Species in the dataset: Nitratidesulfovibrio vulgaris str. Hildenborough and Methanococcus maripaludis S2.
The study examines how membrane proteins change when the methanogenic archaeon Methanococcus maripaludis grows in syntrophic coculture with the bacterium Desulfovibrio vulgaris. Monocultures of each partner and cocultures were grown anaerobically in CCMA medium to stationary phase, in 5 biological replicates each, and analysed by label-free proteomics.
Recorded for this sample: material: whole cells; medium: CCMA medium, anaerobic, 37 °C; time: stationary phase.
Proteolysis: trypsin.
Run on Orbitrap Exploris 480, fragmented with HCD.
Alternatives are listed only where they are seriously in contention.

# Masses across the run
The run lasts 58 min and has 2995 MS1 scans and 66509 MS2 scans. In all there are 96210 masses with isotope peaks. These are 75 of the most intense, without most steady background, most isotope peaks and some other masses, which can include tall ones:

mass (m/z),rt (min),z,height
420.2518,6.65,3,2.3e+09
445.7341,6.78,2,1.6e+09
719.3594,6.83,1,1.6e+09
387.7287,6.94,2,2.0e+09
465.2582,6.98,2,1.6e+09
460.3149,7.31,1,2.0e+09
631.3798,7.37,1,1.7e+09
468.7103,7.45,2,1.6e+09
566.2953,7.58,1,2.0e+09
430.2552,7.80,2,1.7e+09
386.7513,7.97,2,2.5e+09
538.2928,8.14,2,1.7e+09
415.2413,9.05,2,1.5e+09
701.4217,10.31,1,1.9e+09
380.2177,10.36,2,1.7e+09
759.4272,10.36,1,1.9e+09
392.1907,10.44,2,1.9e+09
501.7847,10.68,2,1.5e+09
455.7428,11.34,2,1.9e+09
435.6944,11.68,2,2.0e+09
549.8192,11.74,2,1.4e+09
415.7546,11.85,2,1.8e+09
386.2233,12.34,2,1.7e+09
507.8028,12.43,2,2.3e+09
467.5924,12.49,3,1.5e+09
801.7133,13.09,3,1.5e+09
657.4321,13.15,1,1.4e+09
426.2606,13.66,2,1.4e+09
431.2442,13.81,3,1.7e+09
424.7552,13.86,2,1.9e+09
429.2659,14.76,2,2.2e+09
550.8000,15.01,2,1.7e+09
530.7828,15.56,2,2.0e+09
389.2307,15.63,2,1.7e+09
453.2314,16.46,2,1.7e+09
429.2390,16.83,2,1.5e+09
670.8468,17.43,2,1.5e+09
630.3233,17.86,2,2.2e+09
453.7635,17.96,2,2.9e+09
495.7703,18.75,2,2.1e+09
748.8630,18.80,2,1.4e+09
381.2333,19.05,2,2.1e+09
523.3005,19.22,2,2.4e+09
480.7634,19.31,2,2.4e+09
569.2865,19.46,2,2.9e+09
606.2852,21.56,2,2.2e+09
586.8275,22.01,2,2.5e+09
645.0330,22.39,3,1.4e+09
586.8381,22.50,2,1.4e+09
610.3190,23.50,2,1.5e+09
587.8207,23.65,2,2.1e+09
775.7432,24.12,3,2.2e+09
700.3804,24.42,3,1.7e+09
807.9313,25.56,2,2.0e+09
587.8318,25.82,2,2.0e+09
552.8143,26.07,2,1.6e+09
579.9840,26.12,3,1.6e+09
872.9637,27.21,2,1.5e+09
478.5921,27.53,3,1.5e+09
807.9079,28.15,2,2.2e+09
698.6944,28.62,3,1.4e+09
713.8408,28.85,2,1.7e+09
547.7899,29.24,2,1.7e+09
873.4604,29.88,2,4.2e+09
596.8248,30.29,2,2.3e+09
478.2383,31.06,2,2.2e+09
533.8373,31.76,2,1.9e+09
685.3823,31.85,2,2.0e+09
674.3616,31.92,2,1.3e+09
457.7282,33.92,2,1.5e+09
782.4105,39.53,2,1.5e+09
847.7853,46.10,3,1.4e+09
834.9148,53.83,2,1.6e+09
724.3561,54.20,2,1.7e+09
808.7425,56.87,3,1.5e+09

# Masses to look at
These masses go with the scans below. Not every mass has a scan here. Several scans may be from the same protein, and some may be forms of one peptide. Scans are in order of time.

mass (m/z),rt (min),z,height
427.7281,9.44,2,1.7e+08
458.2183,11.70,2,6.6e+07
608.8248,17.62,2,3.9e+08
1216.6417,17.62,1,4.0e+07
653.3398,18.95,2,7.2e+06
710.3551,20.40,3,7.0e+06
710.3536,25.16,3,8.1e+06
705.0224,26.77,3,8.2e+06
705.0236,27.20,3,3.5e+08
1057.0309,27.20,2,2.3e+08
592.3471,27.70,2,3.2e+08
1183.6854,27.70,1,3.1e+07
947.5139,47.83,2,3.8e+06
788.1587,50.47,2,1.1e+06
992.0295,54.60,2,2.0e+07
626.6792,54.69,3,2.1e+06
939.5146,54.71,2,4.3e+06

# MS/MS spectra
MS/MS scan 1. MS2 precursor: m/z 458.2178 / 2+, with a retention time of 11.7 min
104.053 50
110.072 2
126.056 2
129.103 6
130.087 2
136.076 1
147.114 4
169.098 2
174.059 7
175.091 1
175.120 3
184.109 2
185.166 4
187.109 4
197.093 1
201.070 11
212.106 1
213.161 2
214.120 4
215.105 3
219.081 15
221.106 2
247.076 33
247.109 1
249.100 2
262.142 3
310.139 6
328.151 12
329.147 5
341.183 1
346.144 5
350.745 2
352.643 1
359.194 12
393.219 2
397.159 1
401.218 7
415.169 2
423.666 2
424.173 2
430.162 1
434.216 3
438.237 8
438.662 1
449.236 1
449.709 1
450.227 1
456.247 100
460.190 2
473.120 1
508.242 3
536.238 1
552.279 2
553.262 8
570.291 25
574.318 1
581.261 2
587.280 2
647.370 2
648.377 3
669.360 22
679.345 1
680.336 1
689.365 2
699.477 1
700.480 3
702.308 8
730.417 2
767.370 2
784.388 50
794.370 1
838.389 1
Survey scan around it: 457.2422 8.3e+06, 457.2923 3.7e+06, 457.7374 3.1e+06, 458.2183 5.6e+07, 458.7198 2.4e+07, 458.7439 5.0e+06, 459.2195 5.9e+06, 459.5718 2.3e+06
Proposed peptide: MDVNPPDK
Estimated probability: 99%
Explained peaks: {"147.114": "y_1", "262.142": "y_2", "359.194": "y_3", "456.247": "y_4", "570.291": "y_5", "669.360": "y_6", "784.388": "y_7", "247.076": "b_2", "346.144": "b_3", "460.190": "b_4", "129.103": "y_1-18", "130.087": "y_1-17", "341.183": "y_3-18", "438.237": "y_4-18", "552.279": "y_5-18", "553.262": "y_5-17", "219.081": "a_2", "449.709": "p-17^2+", "184.109": "internal NP-28", "187.109": "internal DV-28", "212.106": "internal NP", "214.120": "internal VN", "215.105": "internal DV", "310.139": "internal PPD", "329.147": "internal DVN", "104.053": "imm. M"}

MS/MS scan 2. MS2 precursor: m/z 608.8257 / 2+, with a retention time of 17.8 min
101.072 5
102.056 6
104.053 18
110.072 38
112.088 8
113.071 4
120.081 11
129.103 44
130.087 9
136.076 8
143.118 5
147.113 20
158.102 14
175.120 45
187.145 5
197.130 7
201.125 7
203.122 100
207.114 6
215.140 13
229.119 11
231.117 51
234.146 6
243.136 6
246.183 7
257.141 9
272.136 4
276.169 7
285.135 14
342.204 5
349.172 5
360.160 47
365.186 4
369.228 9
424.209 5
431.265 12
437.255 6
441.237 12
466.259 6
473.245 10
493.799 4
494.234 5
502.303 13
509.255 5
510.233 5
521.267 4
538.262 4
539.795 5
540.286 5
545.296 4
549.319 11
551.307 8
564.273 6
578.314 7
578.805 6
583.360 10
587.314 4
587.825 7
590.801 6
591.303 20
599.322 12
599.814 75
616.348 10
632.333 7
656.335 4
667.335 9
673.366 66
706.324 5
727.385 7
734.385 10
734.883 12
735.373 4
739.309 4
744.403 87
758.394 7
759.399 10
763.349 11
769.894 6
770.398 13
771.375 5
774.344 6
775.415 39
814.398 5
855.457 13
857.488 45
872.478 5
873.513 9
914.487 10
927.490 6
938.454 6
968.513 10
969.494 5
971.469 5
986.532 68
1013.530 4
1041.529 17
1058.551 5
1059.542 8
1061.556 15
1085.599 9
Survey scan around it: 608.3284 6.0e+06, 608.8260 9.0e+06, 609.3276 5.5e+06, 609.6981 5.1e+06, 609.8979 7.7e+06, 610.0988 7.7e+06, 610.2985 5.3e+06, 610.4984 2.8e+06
Proposed peptide: MVELAGNAGQVK
Estimated probability: 99%
Explained peaks: {"147.113": "y_1", "246.183": "y_2", "431.265": "y_4", "502.303": "y_5", "616.348": "y_6", "673.366": "y_7", "744.403": "y_8", "857.488": "y_9", "986.532": "y_10", "1085.599": "y_11", "231.117": "b_2", "360.160": "b_3", "473.245": "b_4", "971.469": "b_10", "129.103": "y_1-18", "130.087": "y_1-17", "599.322": "y_6-17", "656.335": "y_7-17", "968.513": "y_10-18", "203.122": "a_2", "599.814": "p-18^2+", "201.125": "internal VE-28", "215.140": "internal EL-28", "229.119": "internal VE", "243.136": "internal EL", "342.204": "internal VEL", "101.072": "imm. Q", "102.056": "imm. E", "104.053": "imm. M"}

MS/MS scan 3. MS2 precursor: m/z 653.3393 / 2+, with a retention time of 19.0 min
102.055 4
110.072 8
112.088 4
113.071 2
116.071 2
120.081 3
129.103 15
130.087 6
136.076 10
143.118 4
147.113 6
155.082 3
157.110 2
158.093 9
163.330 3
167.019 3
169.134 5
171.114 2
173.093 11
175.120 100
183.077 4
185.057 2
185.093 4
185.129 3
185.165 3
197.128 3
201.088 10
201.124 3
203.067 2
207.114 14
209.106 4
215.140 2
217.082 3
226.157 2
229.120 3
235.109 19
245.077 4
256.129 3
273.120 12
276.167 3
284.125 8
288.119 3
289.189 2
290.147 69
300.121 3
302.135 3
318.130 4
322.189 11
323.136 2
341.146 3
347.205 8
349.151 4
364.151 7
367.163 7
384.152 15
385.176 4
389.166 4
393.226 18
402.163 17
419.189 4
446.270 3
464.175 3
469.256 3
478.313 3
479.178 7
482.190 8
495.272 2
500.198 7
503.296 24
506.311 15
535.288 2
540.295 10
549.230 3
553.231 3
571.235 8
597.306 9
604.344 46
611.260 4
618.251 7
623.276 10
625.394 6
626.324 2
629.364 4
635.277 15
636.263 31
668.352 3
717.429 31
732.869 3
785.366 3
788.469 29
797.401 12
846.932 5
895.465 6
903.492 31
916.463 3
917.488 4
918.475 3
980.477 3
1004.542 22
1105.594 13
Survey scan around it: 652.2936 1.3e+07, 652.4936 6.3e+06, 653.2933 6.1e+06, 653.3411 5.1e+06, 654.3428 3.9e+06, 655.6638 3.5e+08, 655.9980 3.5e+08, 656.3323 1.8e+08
Proposed peptide: EATTDALTGVATR
Estimated probability: 99%
Explained peaks: {"175.120": "y_1", "276.167": "y_2", "347.205": "y_3", "446.270": "y_4", "503.296": "y_5", "604.344": "y_6", "717.429": "y_7", "788.469": "y_8", "903.492": "y_9", "1004.542": "y_10", "1105.594": "y_11", "201.088": "b_2", "302.135": "b_3", "157.110": "y_1-18", "158.093": "y_1-17", "183.077": "b_2-18", "284.125": "b_3-18", "385.176": "b_4-18", "500.198": "b_5-18", "571.235": "b_6-18", "785.366": "b_8-18", "102.055": "a_1", "173.093": "a_2", "143.118": "internal VA-28", "171.114": "internal VA", "185.129": "internal AL", "197.128": "internal LT-18", "215.140": "internal LT", "217.082": "internal TD", "288.119": "internal TDA", "300.121": "internal TTD-18", "318.130": "internal TTD", "389.166": "internal ATTD", "112.088": "imm. R-17"}

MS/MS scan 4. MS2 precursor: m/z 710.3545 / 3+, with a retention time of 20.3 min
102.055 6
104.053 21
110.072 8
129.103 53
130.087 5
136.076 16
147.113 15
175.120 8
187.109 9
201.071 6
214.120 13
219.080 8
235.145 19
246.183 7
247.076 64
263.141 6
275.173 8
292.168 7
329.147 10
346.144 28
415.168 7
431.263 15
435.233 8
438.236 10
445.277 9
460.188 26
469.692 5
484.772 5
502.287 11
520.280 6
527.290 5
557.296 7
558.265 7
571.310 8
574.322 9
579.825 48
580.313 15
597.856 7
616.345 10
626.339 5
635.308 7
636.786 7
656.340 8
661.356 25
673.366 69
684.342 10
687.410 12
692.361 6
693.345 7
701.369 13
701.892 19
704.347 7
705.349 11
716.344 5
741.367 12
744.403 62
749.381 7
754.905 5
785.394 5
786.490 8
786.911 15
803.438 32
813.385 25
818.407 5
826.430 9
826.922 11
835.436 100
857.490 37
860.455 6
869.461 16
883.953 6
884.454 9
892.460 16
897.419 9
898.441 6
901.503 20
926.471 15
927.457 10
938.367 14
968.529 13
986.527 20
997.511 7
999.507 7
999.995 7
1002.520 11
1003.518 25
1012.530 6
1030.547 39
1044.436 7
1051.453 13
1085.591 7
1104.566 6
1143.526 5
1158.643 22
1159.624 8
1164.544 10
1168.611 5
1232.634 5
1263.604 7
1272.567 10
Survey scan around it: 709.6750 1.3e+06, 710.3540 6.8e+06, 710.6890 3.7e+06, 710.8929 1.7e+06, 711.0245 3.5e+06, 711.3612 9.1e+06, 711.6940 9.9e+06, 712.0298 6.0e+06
Compared with scan 2, this peptide measures about 912.40 Da heavier. Recurring here: that scan's y_2, y_4, y_6, y_7, y_8, y_9, y_10 and y_11. Moved by the same mass: that scan's b_2 to 1143.526 (b_10 here), b_3 to 1272.567 (b_11 here).
Proposed peptide: MDVNPPDKM[Oxidation]VELAGNAGQVK
Estimated probability: 99%
Explained peaks: {"147.113": "y_1", "246.183": "y_2", "431.263": "y_4", "616.345": "y_6", "673.366": "y_7", "744.403": "y_8", "857.490": "y_9", "986.527": "y_10", "1085.591": "y_11", "1232.634": "y_12", "786.911": "y_15^2+", "835.436": "y_16^2+", "892.460": "y_17^2+", "999.507": "y_19^2+", "247.076": "b_2", "346.144": "b_3", "460.188": "b_4", "897.419": "b_8", "1143.526": "b_10", "1272.567": "b_11", "636.786": "b_11^2+", "129.103": "y_1-18", "130.087": "y_1-17", "656.340": "y_7-17", "968.529": "y_10-18", "803.438": "y_16-64^2+", "826.430": "y_16-18^2+", "826.922": "y_16-17^2+", "860.455": "y_17-64^2+", "883.953": "y_17-17^2+", "219.080": "a_2", "704.347": "p-18^3+", "214.120": "internal VN", "329.147": "internal DVN", "438.236": "internal PPDK", "684.342": "internal PPDKM[Oxidation]V", "102.055": "imm. E", "104.053": "imm. M", "884.454": "y_17-17^2+ M+1"}
Probably co-isolated: VYKEDVIEGLQK (2+, m/z 710.89): b_2 263.141, y_2 275.173, y_4 445.277, b_4 520.280, y_5 574.322, b_5 635.308, y_6 687.410, y_8 901.503, y_9 1030.547, y_10 1158.643

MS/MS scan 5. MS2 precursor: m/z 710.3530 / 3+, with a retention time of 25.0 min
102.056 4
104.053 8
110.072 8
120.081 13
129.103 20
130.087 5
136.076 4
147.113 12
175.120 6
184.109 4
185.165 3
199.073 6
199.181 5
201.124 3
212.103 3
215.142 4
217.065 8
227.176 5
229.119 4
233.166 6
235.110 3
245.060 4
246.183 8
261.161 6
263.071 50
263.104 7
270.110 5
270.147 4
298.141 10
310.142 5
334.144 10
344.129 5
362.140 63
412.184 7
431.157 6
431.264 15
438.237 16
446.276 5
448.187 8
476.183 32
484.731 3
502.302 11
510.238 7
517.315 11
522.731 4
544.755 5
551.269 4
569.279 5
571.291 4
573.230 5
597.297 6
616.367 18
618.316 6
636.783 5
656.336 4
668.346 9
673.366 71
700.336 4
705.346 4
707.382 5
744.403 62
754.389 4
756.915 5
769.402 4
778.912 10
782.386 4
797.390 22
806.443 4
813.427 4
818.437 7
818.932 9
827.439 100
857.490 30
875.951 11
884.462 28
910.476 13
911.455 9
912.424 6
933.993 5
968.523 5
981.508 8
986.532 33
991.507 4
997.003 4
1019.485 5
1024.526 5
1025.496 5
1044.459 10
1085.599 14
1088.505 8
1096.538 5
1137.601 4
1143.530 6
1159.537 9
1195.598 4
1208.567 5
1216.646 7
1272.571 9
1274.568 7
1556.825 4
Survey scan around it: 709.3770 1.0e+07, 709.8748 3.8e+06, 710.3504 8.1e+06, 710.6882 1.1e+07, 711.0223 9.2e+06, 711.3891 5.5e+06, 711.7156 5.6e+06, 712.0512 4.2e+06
Same precursor as scan 4, but 5 min later. A modification may sit on another residue here, which would move the fragments between the two sites. Shared peaks include scan 4's y_1, y_2, y_4, y_7, y_8, y_9, y_10 and y_11.
Proposed peptide: M[Oxidation]DVNPPDKMVELAGNAGQVK
Estimated probability: 99%
Explained peaks: {"147.113": "y_1", "246.183": "y_2", "431.264": "y_4", "502.302": "y_5", "673.366": "y_7", "744.403": "y_8", "857.490": "y_9", "986.532": "y_10", "1085.599": "y_11", "1216.646": "y_12", "1556.825": "y_15", "778.912": "y_15^2+", "827.439": "y_16^2+", "884.462": "y_17^2+", "933.993": "y_18^2+", "991.507": "y_19^2+", "263.071": "b_2", "362.140": "b_3", "476.183": "b_4", "1044.459": "b_9", "522.731": "b_9^2+", "1143.530": "b_10", "1272.571": "b_11", "636.783": "b_11^2+", "129.103": "y_1-18", "130.087": "y_1-17", "656.336": "y_7-17", "968.523": "y_10-18", "818.437": "y_16-18^2+", "818.932": "y_16-17^2+", "875.951": "y_17-17^2+", "199.073": "b_2-64", "245.060": "b_2-18", "298.141": "b_3-64", "344.129": "b_3-18", "412.184": "b_4-64", "1208.567": "b_11-64", "334.144": "a_3", "448.187": "a_4", "184.109": "internal NP-28", "201.124": "internal VE-28", "212.103": "internal NP", "229.119": "internal VE", "310.142": "internal PPD", "438.237": "internal PPDK", "569.279": "internal PPDKM", "571.291": "internal PDKMV", "668.346": "internal PPDKMV", "700.336": "internal PDKMVE", "102.056": "imm. E", "104.053": "imm. M"}

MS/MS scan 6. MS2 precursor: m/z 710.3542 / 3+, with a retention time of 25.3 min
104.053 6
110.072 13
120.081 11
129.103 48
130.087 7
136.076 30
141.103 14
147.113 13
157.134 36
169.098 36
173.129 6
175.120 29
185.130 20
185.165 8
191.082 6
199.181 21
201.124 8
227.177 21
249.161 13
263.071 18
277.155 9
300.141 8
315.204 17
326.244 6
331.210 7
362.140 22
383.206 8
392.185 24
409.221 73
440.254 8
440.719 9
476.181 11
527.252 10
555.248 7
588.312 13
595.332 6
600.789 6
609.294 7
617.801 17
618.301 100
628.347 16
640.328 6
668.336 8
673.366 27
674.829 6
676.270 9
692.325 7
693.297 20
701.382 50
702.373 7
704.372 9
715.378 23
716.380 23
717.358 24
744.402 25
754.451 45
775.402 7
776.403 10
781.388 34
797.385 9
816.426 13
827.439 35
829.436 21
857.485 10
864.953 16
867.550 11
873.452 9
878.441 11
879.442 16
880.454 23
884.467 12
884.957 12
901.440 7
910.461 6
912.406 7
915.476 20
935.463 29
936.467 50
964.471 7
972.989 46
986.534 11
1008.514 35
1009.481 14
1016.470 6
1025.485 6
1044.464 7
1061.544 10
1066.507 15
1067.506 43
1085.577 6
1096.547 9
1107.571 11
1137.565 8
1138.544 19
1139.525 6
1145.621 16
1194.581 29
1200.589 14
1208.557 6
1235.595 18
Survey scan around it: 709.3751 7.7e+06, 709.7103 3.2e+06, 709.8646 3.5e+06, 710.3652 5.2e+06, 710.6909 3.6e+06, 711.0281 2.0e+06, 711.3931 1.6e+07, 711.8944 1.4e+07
Same precursor as scan 4, but 5 min later. A modification may sit on another residue here, which would move the fragments between the two sites. Recurring here: scan 4's y_1, y_7, y_8, y_9 and y_10.
Proposed peptide: M[Oxidation]DVNPPDKMVELAGNAGQVK
Estimated probability: 90%
Explained peaks: {"147.113": "y_1", "673.366": "y_7", "744.402": "y_8", "857.485": "y_9", "986.534": "y_10", "827.439": "y_16^2+", "884.467": "y_17^2+", "263.071": "b_2", "362.140": "b_3", "476.181": "b_4", "1044.464": "b_9", "129.103": "y_1-18", "130.087": "y_1-17", "104.053": "imm. M"}

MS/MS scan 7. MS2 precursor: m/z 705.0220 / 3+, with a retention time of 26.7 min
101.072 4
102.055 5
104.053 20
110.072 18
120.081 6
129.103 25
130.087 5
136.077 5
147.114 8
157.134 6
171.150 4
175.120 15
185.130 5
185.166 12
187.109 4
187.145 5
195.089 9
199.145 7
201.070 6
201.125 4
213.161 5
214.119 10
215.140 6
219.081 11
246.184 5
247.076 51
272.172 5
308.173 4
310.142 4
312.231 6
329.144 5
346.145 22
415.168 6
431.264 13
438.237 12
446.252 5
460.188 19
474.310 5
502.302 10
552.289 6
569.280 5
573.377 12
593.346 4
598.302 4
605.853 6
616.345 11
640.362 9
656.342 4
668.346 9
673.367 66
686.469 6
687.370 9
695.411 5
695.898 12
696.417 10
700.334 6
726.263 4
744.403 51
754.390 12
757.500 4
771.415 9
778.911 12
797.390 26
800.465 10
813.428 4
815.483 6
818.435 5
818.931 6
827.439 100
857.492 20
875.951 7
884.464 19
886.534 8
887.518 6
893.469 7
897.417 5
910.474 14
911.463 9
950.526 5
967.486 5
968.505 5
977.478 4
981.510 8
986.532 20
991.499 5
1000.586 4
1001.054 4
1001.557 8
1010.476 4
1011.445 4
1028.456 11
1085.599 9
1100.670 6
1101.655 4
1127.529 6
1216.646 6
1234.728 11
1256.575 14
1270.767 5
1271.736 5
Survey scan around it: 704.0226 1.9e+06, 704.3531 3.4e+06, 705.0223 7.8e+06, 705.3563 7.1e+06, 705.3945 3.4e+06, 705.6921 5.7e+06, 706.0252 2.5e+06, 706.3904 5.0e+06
Relative to scan 5, this peptide measures about 15.99 Da lighter. The peaks in common include scan 5's y_9, y_10, y_11, y_12, y_15^2+, y_16^2+, y_17^2+ and y_19^2+. Moved by the same mass: scan 5's b_2 to 247.076, b_3 to 346.145, b_4 to 460.188, b_9 to 1028.456, b_10 to 1127.529.
Proposed peptide: MDVNPPDKMVELAGNAGQVK
Estimated probability: 99%
Explained peaks: {"147.114": "y_1", "246.184": "y_2", "431.264": "y_4", "502.302": "y_5", "616.345": "y_6", "673.367": "y_7", "744.403": "y_8", "857.492": "y_9", "986.532": "y_10", "1085.599": "y_11", "1216.646": "y_12", "778.911": "y_15^2+", "827.439": "y_16^2+", "884.464": "y_17^2+", "991.499": "y_19^2+", "247.076": "b_2", "346.145": "b_3", "460.188": "b_4", "897.417": "b_8", "1028.456": "b_9", "1127.529": "b_10", "1256.575": "b_11", "129.103": "y_1-18", "130.087": "y_1-17", "656.342": "y_7-17", "818.435": "y_16-18^2+", "818.931": "y_16-17^2+", "875.951": "y_17-17^2+", "219.081": "a_2", "157.134": "internal LA-28", "185.130": "internal LA", "214.119": "internal VN", "310.142": "internal PPD", "329.144": "internal DVN", "438.237": "internal PPDK", "569.280": "internal PPDKM", "668.346": "internal PPDKMV", "700.334": "internal PDKMVE", "101.072": "imm. Q", "102.055": "imm. E", "104.053": "imm. M"}

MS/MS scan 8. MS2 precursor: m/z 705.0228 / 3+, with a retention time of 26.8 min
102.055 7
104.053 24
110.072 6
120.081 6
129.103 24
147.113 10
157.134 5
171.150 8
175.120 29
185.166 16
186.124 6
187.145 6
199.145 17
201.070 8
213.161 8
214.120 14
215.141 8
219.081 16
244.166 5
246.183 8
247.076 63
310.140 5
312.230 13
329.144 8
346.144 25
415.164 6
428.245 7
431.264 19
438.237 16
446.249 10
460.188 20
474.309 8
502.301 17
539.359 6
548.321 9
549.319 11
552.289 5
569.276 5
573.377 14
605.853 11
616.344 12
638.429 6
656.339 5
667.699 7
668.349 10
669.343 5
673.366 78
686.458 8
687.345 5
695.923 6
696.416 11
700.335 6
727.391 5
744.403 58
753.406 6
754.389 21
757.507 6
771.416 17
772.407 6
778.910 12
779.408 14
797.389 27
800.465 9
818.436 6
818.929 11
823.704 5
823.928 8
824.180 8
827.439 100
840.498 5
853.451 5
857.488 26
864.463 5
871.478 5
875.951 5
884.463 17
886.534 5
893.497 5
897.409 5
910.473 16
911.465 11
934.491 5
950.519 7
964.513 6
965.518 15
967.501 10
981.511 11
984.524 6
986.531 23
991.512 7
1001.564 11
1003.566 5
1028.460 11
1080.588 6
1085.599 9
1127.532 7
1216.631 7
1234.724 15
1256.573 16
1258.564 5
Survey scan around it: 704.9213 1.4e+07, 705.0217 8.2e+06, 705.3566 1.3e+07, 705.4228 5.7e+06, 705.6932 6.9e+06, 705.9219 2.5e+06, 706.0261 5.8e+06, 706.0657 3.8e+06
The same precursor as scan 7 and at about the same time. Recurring here: scan 7's y_9, y_10, y_11, y_12, y_15^2+, y_16^2+, y_17^2+ and y_19^2+.
Proposed peptide: MDVNPPDKMVELAGNAGQVK
Estimated probability: 99%
Explained peaks: {"147.113": "y_1", "246.183": "y_2", "431.264": "y_4", "502.301": "y_5", "616.344": "y_6", "673.366": "y_7", "744.403": "y_8", "857.488": "y_9", "986.531": "y_10", "1085.599": "y_11", "1216.631": "y_12", "778.910": "y_15^2+", "827.439": "y_16^2+", "884.463": "y_17^2+", "991.512": "y_19^2+", "247.076": "b_2", "346.144": "b_3", "460.188": "b_4", "1028.460": "b_9", "1127.532": "b_10", "1256.573": "b_11", "129.103": "y_1-18", "656.339": "y_7-17", "818.436": "y_16-18^2+", "818.929": "y_16-17^2+", "875.951": "y_17-17^2+", "219.081": "a_2", "186.124": "internal VN-28", "214.120": "internal VN", "310.140": "internal PPD", "438.237": "internal PPDK", "569.276": "internal PPDKM", "668.349": "internal PPDKMV", "700.335": "internal PDKMVE", "102.055": "imm. E", "104.053": "imm. M", "779.408": "y_15^2+ M+1"}

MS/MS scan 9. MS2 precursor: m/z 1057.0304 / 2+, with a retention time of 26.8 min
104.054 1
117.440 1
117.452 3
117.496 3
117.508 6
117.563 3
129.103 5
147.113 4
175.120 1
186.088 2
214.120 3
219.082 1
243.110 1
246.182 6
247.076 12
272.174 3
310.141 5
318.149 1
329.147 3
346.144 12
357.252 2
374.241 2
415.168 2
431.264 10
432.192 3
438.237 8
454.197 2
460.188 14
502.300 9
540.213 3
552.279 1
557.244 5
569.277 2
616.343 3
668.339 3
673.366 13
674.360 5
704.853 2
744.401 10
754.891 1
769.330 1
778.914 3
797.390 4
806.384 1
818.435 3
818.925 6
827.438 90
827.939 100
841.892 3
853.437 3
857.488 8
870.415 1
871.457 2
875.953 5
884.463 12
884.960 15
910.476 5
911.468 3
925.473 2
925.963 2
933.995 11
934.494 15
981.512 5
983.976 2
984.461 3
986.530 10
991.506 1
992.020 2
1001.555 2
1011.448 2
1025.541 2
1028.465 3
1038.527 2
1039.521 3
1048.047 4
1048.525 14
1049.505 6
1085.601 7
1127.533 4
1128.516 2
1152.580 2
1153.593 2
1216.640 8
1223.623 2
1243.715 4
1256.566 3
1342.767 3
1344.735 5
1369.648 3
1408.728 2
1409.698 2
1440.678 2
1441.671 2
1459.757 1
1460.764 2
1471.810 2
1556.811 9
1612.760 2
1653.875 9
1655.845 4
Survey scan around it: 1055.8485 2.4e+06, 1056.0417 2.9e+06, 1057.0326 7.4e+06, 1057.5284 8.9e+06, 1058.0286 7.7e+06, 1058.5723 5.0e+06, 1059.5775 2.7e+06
The same neutral mass as scan 8, in a different charge state and at about the same time. Shared peaks include scan 8's y_9, y_10, y_11, y_12, y_15^2+, y_16^2+, y_17^2+ and y_19^2+.
Proposed peptide: MDVNPPDKMVELAGNAGQVK
Estimated probability: 99%
Explained peaks: {"147.113": "y_1", "246.182": "y_2", "374.241": "y_3", "431.264": "y_4", "502.300": "y_5", "616.343": "y_6", "673.366": "y_7", "744.401": "y_8", "857.488": "y_9", "986.530": "y_10", "1085.601": "y_11", "1216.640": "y_12", "1344.735": "y_13", "1459.757": "y_14", "1556.811": "y_15", "778.914": "y_15^2+", "1653.875": "y_16", "827.438": "y_16^2+", "884.463": "y_17^2+", "933.995": "y_18^2+", "991.506": "y_19^2+", "247.076": "b_2", "346.144": "b_3", "460.188": "b_4", "557.244": "b_5", "769.330": "b_7", "1028.465": "b_9", "1127.533": "b_10", "1256.566": "b_11", "1369.648": "b_12", "1440.678": "b_13", "806.384": "b_15^2+", "841.892": "b_16^2+", "870.415": "b_17^2+", "983.976": "b_19^2+", "129.103": "y_1-18", "818.435": "y_16-18^2+", "818.925": "y_16-17^2+", "875.953": "y_17-17^2+", "925.473": "y_18-17^2+", "540.213": "b_5-17", "219.082": "a_2", "318.149": "a_3", "432.192": "a_4", "1048.525": "p-17^2+", "186.088": "internal NA", "214.120": "internal VN", "243.110": "internal AGN", "310.141": "internal PPD", "329.147": "internal DVN", "438.237": "internal PPDK", "569.277": "internal PPDKM", "104.054": "imm. M", "827.939": "y_16^2+ M+1", "884.960": "y_17^2+ M+1", "934.494": "y_18^2+ M+1", "1441.671": "b_13 M+1", "1460.764": "y_14 M+1"}

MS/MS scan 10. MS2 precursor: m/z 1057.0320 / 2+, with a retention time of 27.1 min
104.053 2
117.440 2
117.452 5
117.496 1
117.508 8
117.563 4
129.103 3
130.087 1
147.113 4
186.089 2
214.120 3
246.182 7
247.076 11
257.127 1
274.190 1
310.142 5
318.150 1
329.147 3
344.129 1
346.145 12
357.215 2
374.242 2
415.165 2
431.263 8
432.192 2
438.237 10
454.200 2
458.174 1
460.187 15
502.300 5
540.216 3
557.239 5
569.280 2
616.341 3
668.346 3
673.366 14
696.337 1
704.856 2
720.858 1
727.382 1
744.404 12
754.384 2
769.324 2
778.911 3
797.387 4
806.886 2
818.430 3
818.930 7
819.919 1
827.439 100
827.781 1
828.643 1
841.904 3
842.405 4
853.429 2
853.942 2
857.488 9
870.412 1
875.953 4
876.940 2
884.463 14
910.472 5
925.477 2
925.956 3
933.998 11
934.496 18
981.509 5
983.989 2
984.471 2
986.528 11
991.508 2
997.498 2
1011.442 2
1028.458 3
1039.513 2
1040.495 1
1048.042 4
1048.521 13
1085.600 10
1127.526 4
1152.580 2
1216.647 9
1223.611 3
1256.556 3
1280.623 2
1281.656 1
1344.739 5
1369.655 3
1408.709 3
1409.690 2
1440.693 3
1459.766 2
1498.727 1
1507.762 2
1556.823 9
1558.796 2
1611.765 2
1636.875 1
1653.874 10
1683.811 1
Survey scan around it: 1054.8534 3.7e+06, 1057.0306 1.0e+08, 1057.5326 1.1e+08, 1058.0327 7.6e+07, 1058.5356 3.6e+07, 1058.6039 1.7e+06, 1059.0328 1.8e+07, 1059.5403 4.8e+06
The same neutral mass as scan 8, in a different charge state and at about the same time. The peaks in common include that scan's y_9, y_10, y_11, y_12, y_15^2+, y_16^2+, y_17^2+ and y_19^2+.
Proposed peptide: MDVNPPDKMVELAGNAGQVK
Estimated probability: 99%
Explained peaks: {"147.113": "y_1", "246.182": "y_2", "374.242": "y_3", "431.263": "y_4", "502.300": "y_5", "616.341": "y_6", "673.366": "y_7", "744.404": "y_8", "857.488": "y_9", "986.528": "y_10", "1085.600": "y_11", "1216.647": "y_12", "1344.739": "y_13", "1459.766": "y_14", "1556.823": "y_15", "778.911": "y_15^2+", "1653.874": "y_16", "827.439": "y_16^2+", "884.463": "y_17^2+", "933.998": "y_18^2+", "991.508": "y_19^2+", "247.076": "b_2", "346.145": "b_3", "460.187": "b_4", "557.239": "b_5", "769.324": "b_7", "1028.458": "b_9", "1127.526": "b_10", "1369.655": "b_12", "1440.693": "b_13", "1611.765": "b_15", "841.904": "b_16^2+", "870.412": "b_17^2+", "129.103": "y_1-18", "130.087": "y_1-17", "357.215": "y_3-17", "727.382": "y_8-17", "818.430": "y_16-18^2+", "818.930": "y_16-17^2+", "875.953": "y_17-17^2+", "925.477": "y_18-17^2+", "540.216": "b_5-17", "1011.442": "b_9-17", "318.150": "a_3", "432.192": "a_4", "1048.521": "p-17^2+", "186.089": "internal NA", "214.120": "internal VN", "257.127": "internal AGQ", "310.142": "internal PPD", "329.147": "internal DVN", "438.237": "internal PPDK", "569.280": "internal PPDKM", "668.346": "internal PPDKMV", "104.053": "imm. M", "842.405": "b_16^2+ M+1", "934.496": "y_18^2+ M+1"}

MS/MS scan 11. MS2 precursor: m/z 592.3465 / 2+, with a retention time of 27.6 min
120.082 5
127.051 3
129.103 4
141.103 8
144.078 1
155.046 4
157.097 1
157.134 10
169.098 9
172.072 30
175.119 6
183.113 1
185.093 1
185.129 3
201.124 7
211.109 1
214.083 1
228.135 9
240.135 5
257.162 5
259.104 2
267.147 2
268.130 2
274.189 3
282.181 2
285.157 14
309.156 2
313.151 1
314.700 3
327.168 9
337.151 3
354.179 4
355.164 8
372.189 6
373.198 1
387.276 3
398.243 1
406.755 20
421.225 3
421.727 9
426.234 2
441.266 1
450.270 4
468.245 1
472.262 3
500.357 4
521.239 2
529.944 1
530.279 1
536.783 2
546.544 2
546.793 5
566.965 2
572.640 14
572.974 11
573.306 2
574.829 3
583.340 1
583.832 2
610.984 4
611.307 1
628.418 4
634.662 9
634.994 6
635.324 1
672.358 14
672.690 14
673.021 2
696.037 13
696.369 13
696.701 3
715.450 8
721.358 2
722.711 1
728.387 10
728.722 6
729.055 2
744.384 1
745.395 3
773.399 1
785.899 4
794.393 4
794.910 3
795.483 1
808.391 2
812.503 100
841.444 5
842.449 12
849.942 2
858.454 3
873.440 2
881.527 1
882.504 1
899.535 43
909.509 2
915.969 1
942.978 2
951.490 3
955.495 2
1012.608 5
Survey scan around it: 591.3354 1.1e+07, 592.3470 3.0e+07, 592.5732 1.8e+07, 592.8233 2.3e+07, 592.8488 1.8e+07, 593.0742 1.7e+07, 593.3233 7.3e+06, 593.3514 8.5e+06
Proposed peptide: GNLSPSQLLVR
Estimated probability: 99%
Explained peaks: {"175.119": "y_1", "274.189": "y_2", "387.276": "y_3", "500.357": "y_4", "628.418": "y_5", "715.450": "y_6", "812.503": "y_7", "406.755": "y_7^2+", "899.535": "y_8", "450.270": "y_8^2+", "172.072": "b_2", "285.157": "b_3", "372.189": "b_4", "795.483": "y_7-17", "398.243": "y_7-17^2+", "881.527": "y_8-18", "882.504": "y_8-17", "441.266": "y_8-18^2+", "155.046": "b_2-17", "267.147": "b_3-18", "268.130": "b_3-17", "354.179": "b_4-18", "355.164": "b_4-17", "144.078": "a_2", "257.162": "a_3", "583.340": "p-18^2+", "583.832": "p-17^2+", "157.097": "internal SP-28", "183.113": "internal LS-18", "185.093": "internal SP", "201.124": "internal LS", "228.135": "internal NL", "313.151": "internal PSQ", "426.234": "internal PSQL"}

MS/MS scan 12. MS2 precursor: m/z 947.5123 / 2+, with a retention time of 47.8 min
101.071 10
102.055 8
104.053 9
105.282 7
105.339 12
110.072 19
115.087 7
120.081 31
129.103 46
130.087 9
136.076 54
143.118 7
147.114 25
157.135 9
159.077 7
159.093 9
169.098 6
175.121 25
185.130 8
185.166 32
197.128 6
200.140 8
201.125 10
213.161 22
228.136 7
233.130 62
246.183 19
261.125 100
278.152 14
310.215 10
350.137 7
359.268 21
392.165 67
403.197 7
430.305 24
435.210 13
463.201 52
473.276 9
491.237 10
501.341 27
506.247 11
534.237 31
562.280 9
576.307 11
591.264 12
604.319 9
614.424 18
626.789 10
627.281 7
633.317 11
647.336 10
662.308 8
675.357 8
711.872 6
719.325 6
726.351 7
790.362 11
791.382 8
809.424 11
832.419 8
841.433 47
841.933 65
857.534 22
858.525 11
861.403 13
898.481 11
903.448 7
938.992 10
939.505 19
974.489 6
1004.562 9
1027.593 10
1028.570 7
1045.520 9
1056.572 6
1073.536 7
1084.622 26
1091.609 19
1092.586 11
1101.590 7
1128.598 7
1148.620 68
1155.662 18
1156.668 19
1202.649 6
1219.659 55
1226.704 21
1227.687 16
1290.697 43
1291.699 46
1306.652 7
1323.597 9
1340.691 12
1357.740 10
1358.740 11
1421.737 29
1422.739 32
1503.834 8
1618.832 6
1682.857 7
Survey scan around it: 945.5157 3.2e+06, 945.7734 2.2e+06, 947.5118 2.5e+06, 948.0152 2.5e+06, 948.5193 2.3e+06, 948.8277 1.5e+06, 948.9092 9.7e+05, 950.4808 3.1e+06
Proposed peptide: VLPYMAAGSM[Oxidation]GWLAALVK
Estimated probability: 99%
Explained peaks: {"147.114": "y_1", "246.183": "y_2", "359.268": "y_3", "430.305": "y_4", "501.341": "y_5", "614.424": "y_6", "857.534": "y_8", "1004.562": "y_9", "1148.620": "y_11", "1219.659": "y_12", "1290.697": "y_13", "1421.737": "y_14", "841.433": "y_16^2+", "213.161": "b_2", "310.215": "b_3", "473.276": "b_4", "604.319": "b_5", "675.357": "b_6", "129.103": "y_1-18", "130.087": "y_1-17", "1027.593": "y_10-64", "1084.622": "y_11-64", "1155.662": "y_12-64", "1226.704": "y_13-64", "1357.740": "y_14-64", "832.419": "y_16-18^2+", "185.166": "a_2", "938.992": "p-17^2+", "392.165": "internal PYM", "463.201": "internal PYMA", "534.237": "internal PYMAA", "591.264": "internal PYMAAG", "104.053": "imm. M", "136.076": "imm. Y", "159.093": "imm. W", "841.933": "y_16^2+ M+1", "1156.668": "y_12-64 M+1", "1291.699": "y_13 M+1", "1358.740": "y_14-64 M+1", "1422.739": "y_14 M+1"}

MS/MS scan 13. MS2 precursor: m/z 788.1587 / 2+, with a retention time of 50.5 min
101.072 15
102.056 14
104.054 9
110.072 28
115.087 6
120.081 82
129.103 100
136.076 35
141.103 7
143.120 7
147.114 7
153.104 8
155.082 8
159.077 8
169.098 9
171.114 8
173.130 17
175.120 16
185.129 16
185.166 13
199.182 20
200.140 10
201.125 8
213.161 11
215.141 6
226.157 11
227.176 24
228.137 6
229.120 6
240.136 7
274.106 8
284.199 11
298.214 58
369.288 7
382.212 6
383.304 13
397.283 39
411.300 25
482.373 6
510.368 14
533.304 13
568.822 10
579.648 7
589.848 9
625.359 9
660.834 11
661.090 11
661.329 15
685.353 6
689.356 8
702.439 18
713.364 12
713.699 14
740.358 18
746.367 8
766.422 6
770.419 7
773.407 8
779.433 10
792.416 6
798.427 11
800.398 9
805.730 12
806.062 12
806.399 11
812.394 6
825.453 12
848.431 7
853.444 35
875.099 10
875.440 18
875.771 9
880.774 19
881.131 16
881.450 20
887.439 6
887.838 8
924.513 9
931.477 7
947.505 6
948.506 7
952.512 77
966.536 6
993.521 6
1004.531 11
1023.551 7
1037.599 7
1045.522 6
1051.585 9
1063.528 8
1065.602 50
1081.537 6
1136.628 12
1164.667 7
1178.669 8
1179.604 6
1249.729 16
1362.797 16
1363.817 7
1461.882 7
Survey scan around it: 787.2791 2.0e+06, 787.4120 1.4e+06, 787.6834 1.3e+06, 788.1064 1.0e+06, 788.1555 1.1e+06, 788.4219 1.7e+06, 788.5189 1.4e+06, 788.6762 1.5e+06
Proposed peptide: unidentified

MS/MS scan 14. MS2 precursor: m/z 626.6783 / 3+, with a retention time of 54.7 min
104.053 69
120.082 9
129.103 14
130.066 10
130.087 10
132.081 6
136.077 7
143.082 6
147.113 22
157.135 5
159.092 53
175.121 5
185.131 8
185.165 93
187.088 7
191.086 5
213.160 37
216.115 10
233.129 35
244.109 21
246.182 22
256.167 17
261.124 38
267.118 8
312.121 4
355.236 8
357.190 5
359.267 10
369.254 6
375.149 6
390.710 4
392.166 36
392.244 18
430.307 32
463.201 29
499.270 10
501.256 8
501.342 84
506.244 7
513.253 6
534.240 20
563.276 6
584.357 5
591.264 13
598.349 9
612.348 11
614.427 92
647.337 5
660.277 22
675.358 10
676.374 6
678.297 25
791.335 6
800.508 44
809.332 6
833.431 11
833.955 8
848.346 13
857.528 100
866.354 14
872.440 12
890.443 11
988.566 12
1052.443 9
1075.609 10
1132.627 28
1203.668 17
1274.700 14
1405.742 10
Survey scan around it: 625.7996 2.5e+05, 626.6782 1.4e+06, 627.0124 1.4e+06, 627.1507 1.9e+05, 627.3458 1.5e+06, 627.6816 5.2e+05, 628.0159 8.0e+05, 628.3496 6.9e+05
Against scan 12, this peptide measures about 16.00 Da lighter. Recurring here: scan 12's b_6, y_1, y_2, y_3, y_4, y_5, y_6 and y_8. Moved by the same mass: that scan's y_9 to 988.566, y_11 to 1132.627, y_12 to 1203.668, y_13 to 1274.700, y_14 to 1405.742.
Proposed peptide: VLPYMAAGSMGWLAALVK
Estimated probability: 99%
Explained peaks: {"147.113": "y_1", "246.182": "y_2", "359.267": "y_3", "430.307": "y_4", "501.342": "y_5", "614.427": "y_6", "800.508": "y_7", "857.528": "y_8", "988.566": "y_9", "1075.609": "y_10", "1132.627": "y_11", "1203.668": "y_12", "1274.700": "y_13", "1405.742": "y_14", "833.431": "y_16^2+", "213.160": "b_2", "675.358": "b_6", "890.443": "b_9", "129.103": "y_1-18", "130.087": "y_1-17", "392.244": "y_7-17^2+", "872.440": "b_9-18", "185.165": "a_2", "143.082": "internal AA", "157.135": "internal LA-28", "185.131": "internal LA", "216.115": "internal GW-28", "233.129": "internal PY-28", "244.109": "internal GW", "256.167": "internal LAA", "261.124": "internal PY", "355.236": "internal AALV", "369.254": "internal LAAL", "375.149": "internal MGW", "392.166": "internal PYM", "463.201": "internal PYMA", "534.240": "internal PYMAA", "591.264": "internal PYMAAG", "104.053": "imm. M", "136.077": "imm. Y", "159.092": "imm. W"}

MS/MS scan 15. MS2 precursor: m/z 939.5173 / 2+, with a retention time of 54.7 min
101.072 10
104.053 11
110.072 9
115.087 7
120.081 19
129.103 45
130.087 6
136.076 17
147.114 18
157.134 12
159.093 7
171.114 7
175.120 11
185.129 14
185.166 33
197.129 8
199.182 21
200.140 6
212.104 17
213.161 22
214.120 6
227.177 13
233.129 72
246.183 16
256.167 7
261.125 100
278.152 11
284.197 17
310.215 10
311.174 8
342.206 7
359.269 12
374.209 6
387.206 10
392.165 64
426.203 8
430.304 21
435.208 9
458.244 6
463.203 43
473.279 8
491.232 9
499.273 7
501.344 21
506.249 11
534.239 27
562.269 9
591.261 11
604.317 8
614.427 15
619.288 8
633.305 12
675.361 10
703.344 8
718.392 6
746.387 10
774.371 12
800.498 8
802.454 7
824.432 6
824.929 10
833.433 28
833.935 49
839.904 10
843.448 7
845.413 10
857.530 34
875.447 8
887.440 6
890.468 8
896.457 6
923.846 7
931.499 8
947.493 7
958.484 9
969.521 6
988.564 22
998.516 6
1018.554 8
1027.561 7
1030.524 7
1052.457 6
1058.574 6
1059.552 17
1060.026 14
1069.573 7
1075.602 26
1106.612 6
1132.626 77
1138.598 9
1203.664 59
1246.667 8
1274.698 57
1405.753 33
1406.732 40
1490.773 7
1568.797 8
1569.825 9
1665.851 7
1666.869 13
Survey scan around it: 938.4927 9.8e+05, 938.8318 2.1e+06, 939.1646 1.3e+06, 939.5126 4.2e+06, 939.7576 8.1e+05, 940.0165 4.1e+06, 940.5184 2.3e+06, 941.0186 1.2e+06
Same neutral mass as scan 14, at another charge and at about the same time. Shared peaks include scan 14's y_8, y_9, y_10, y_11, y_12, y_13, y_14 and y_16^2+.
Proposed peptide: VLPYMAAGSMGWLAALVK
Estimated probability: 90%
Explained peaks: {"147.114": "y_1", "246.183": "y_2", "359.269": "y_3", "430.304": "y_4", "501.344": "y_5", "614.427": "y_6", "800.498": "y_7", "857.530": "y_8", "988.564": "y_9", "1075.602": "y_10", "1132.626": "y_11", "1203.664": "y_12", "1274.698": "y_13", "1405.753": "y_14", "1568.797": "y_15", "1665.851": "y_16", "833.433": "y_16^2+", "213.161": "b_2", "310.215": "b_3", "473.279": "b_4", "604.317": "b_5", "675.361": "b_6", "746.387": "b_7", "129.103": "y_1-18", "130.087": "y_1-17", "1058.574": "y_10-17", "824.432": "y_16-18^2+", "824.929": "y_16-17^2+", "185.166": "a_2", "256.167": "internal LAA", "284.197": "internal ALV", "374.209": "internal LPY", "392.165": "internal PYM", "463.203": "internal PYMA", "534.239": "internal PYMAA", "591.261": "internal PYMAAG", "104.053": "imm. M", "136.076": "imm. Y", "159.093": "imm. W", "833.935": "y_16^2+ M+1"}

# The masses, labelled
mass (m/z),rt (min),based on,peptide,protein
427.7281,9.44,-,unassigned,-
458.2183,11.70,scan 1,MDVNPPDK,fdhC
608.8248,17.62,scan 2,MVELAGNAGQVK,fdhC
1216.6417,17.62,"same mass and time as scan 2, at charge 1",MVELAGNAGQVK,fdhC
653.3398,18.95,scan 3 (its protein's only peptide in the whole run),EATTDALTGVATR,diguanylate cyclase (Q72E16) (rests on one peptide)
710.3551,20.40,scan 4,MDVNPPDKM[Oxidation]VELAGNAGQVK,fdhC
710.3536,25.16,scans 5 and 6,M[Oxidation]DVNPPDKMVELAGNAGQVK,fdhC
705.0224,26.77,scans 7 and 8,MDVNPPDKMVELAGNAGQVK,fdhC
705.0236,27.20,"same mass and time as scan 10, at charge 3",MDVNPPDKMVELAGNAGQVK,fdhC
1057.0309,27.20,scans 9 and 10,MDVNPPDKMVELAGNAGQVK,fdhC
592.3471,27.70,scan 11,GNLSPSQLLVR,fdhC
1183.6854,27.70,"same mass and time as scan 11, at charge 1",GNLSPSQLLVR,fdhC
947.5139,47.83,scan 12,VLPYMAAGSM[Oxidation]GWLAALVK,fdhC
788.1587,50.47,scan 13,unassigned,-
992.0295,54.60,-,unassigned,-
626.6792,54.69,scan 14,VLPYMAAGSMGWLAALVK,fdhC
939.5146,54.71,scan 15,VLPYMAAGSMGWLAALVK,fdhC

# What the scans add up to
- Scans 1, 2, 4, 5, 6, 7, 8, 9, 10, 11, 12, 14 and 15: 5 peptides of Formate transporter (fdhC, Q6LXP8, Methanococcus maripaludis). These scans cover residues 1-31 and 160-177 of its 274 residues.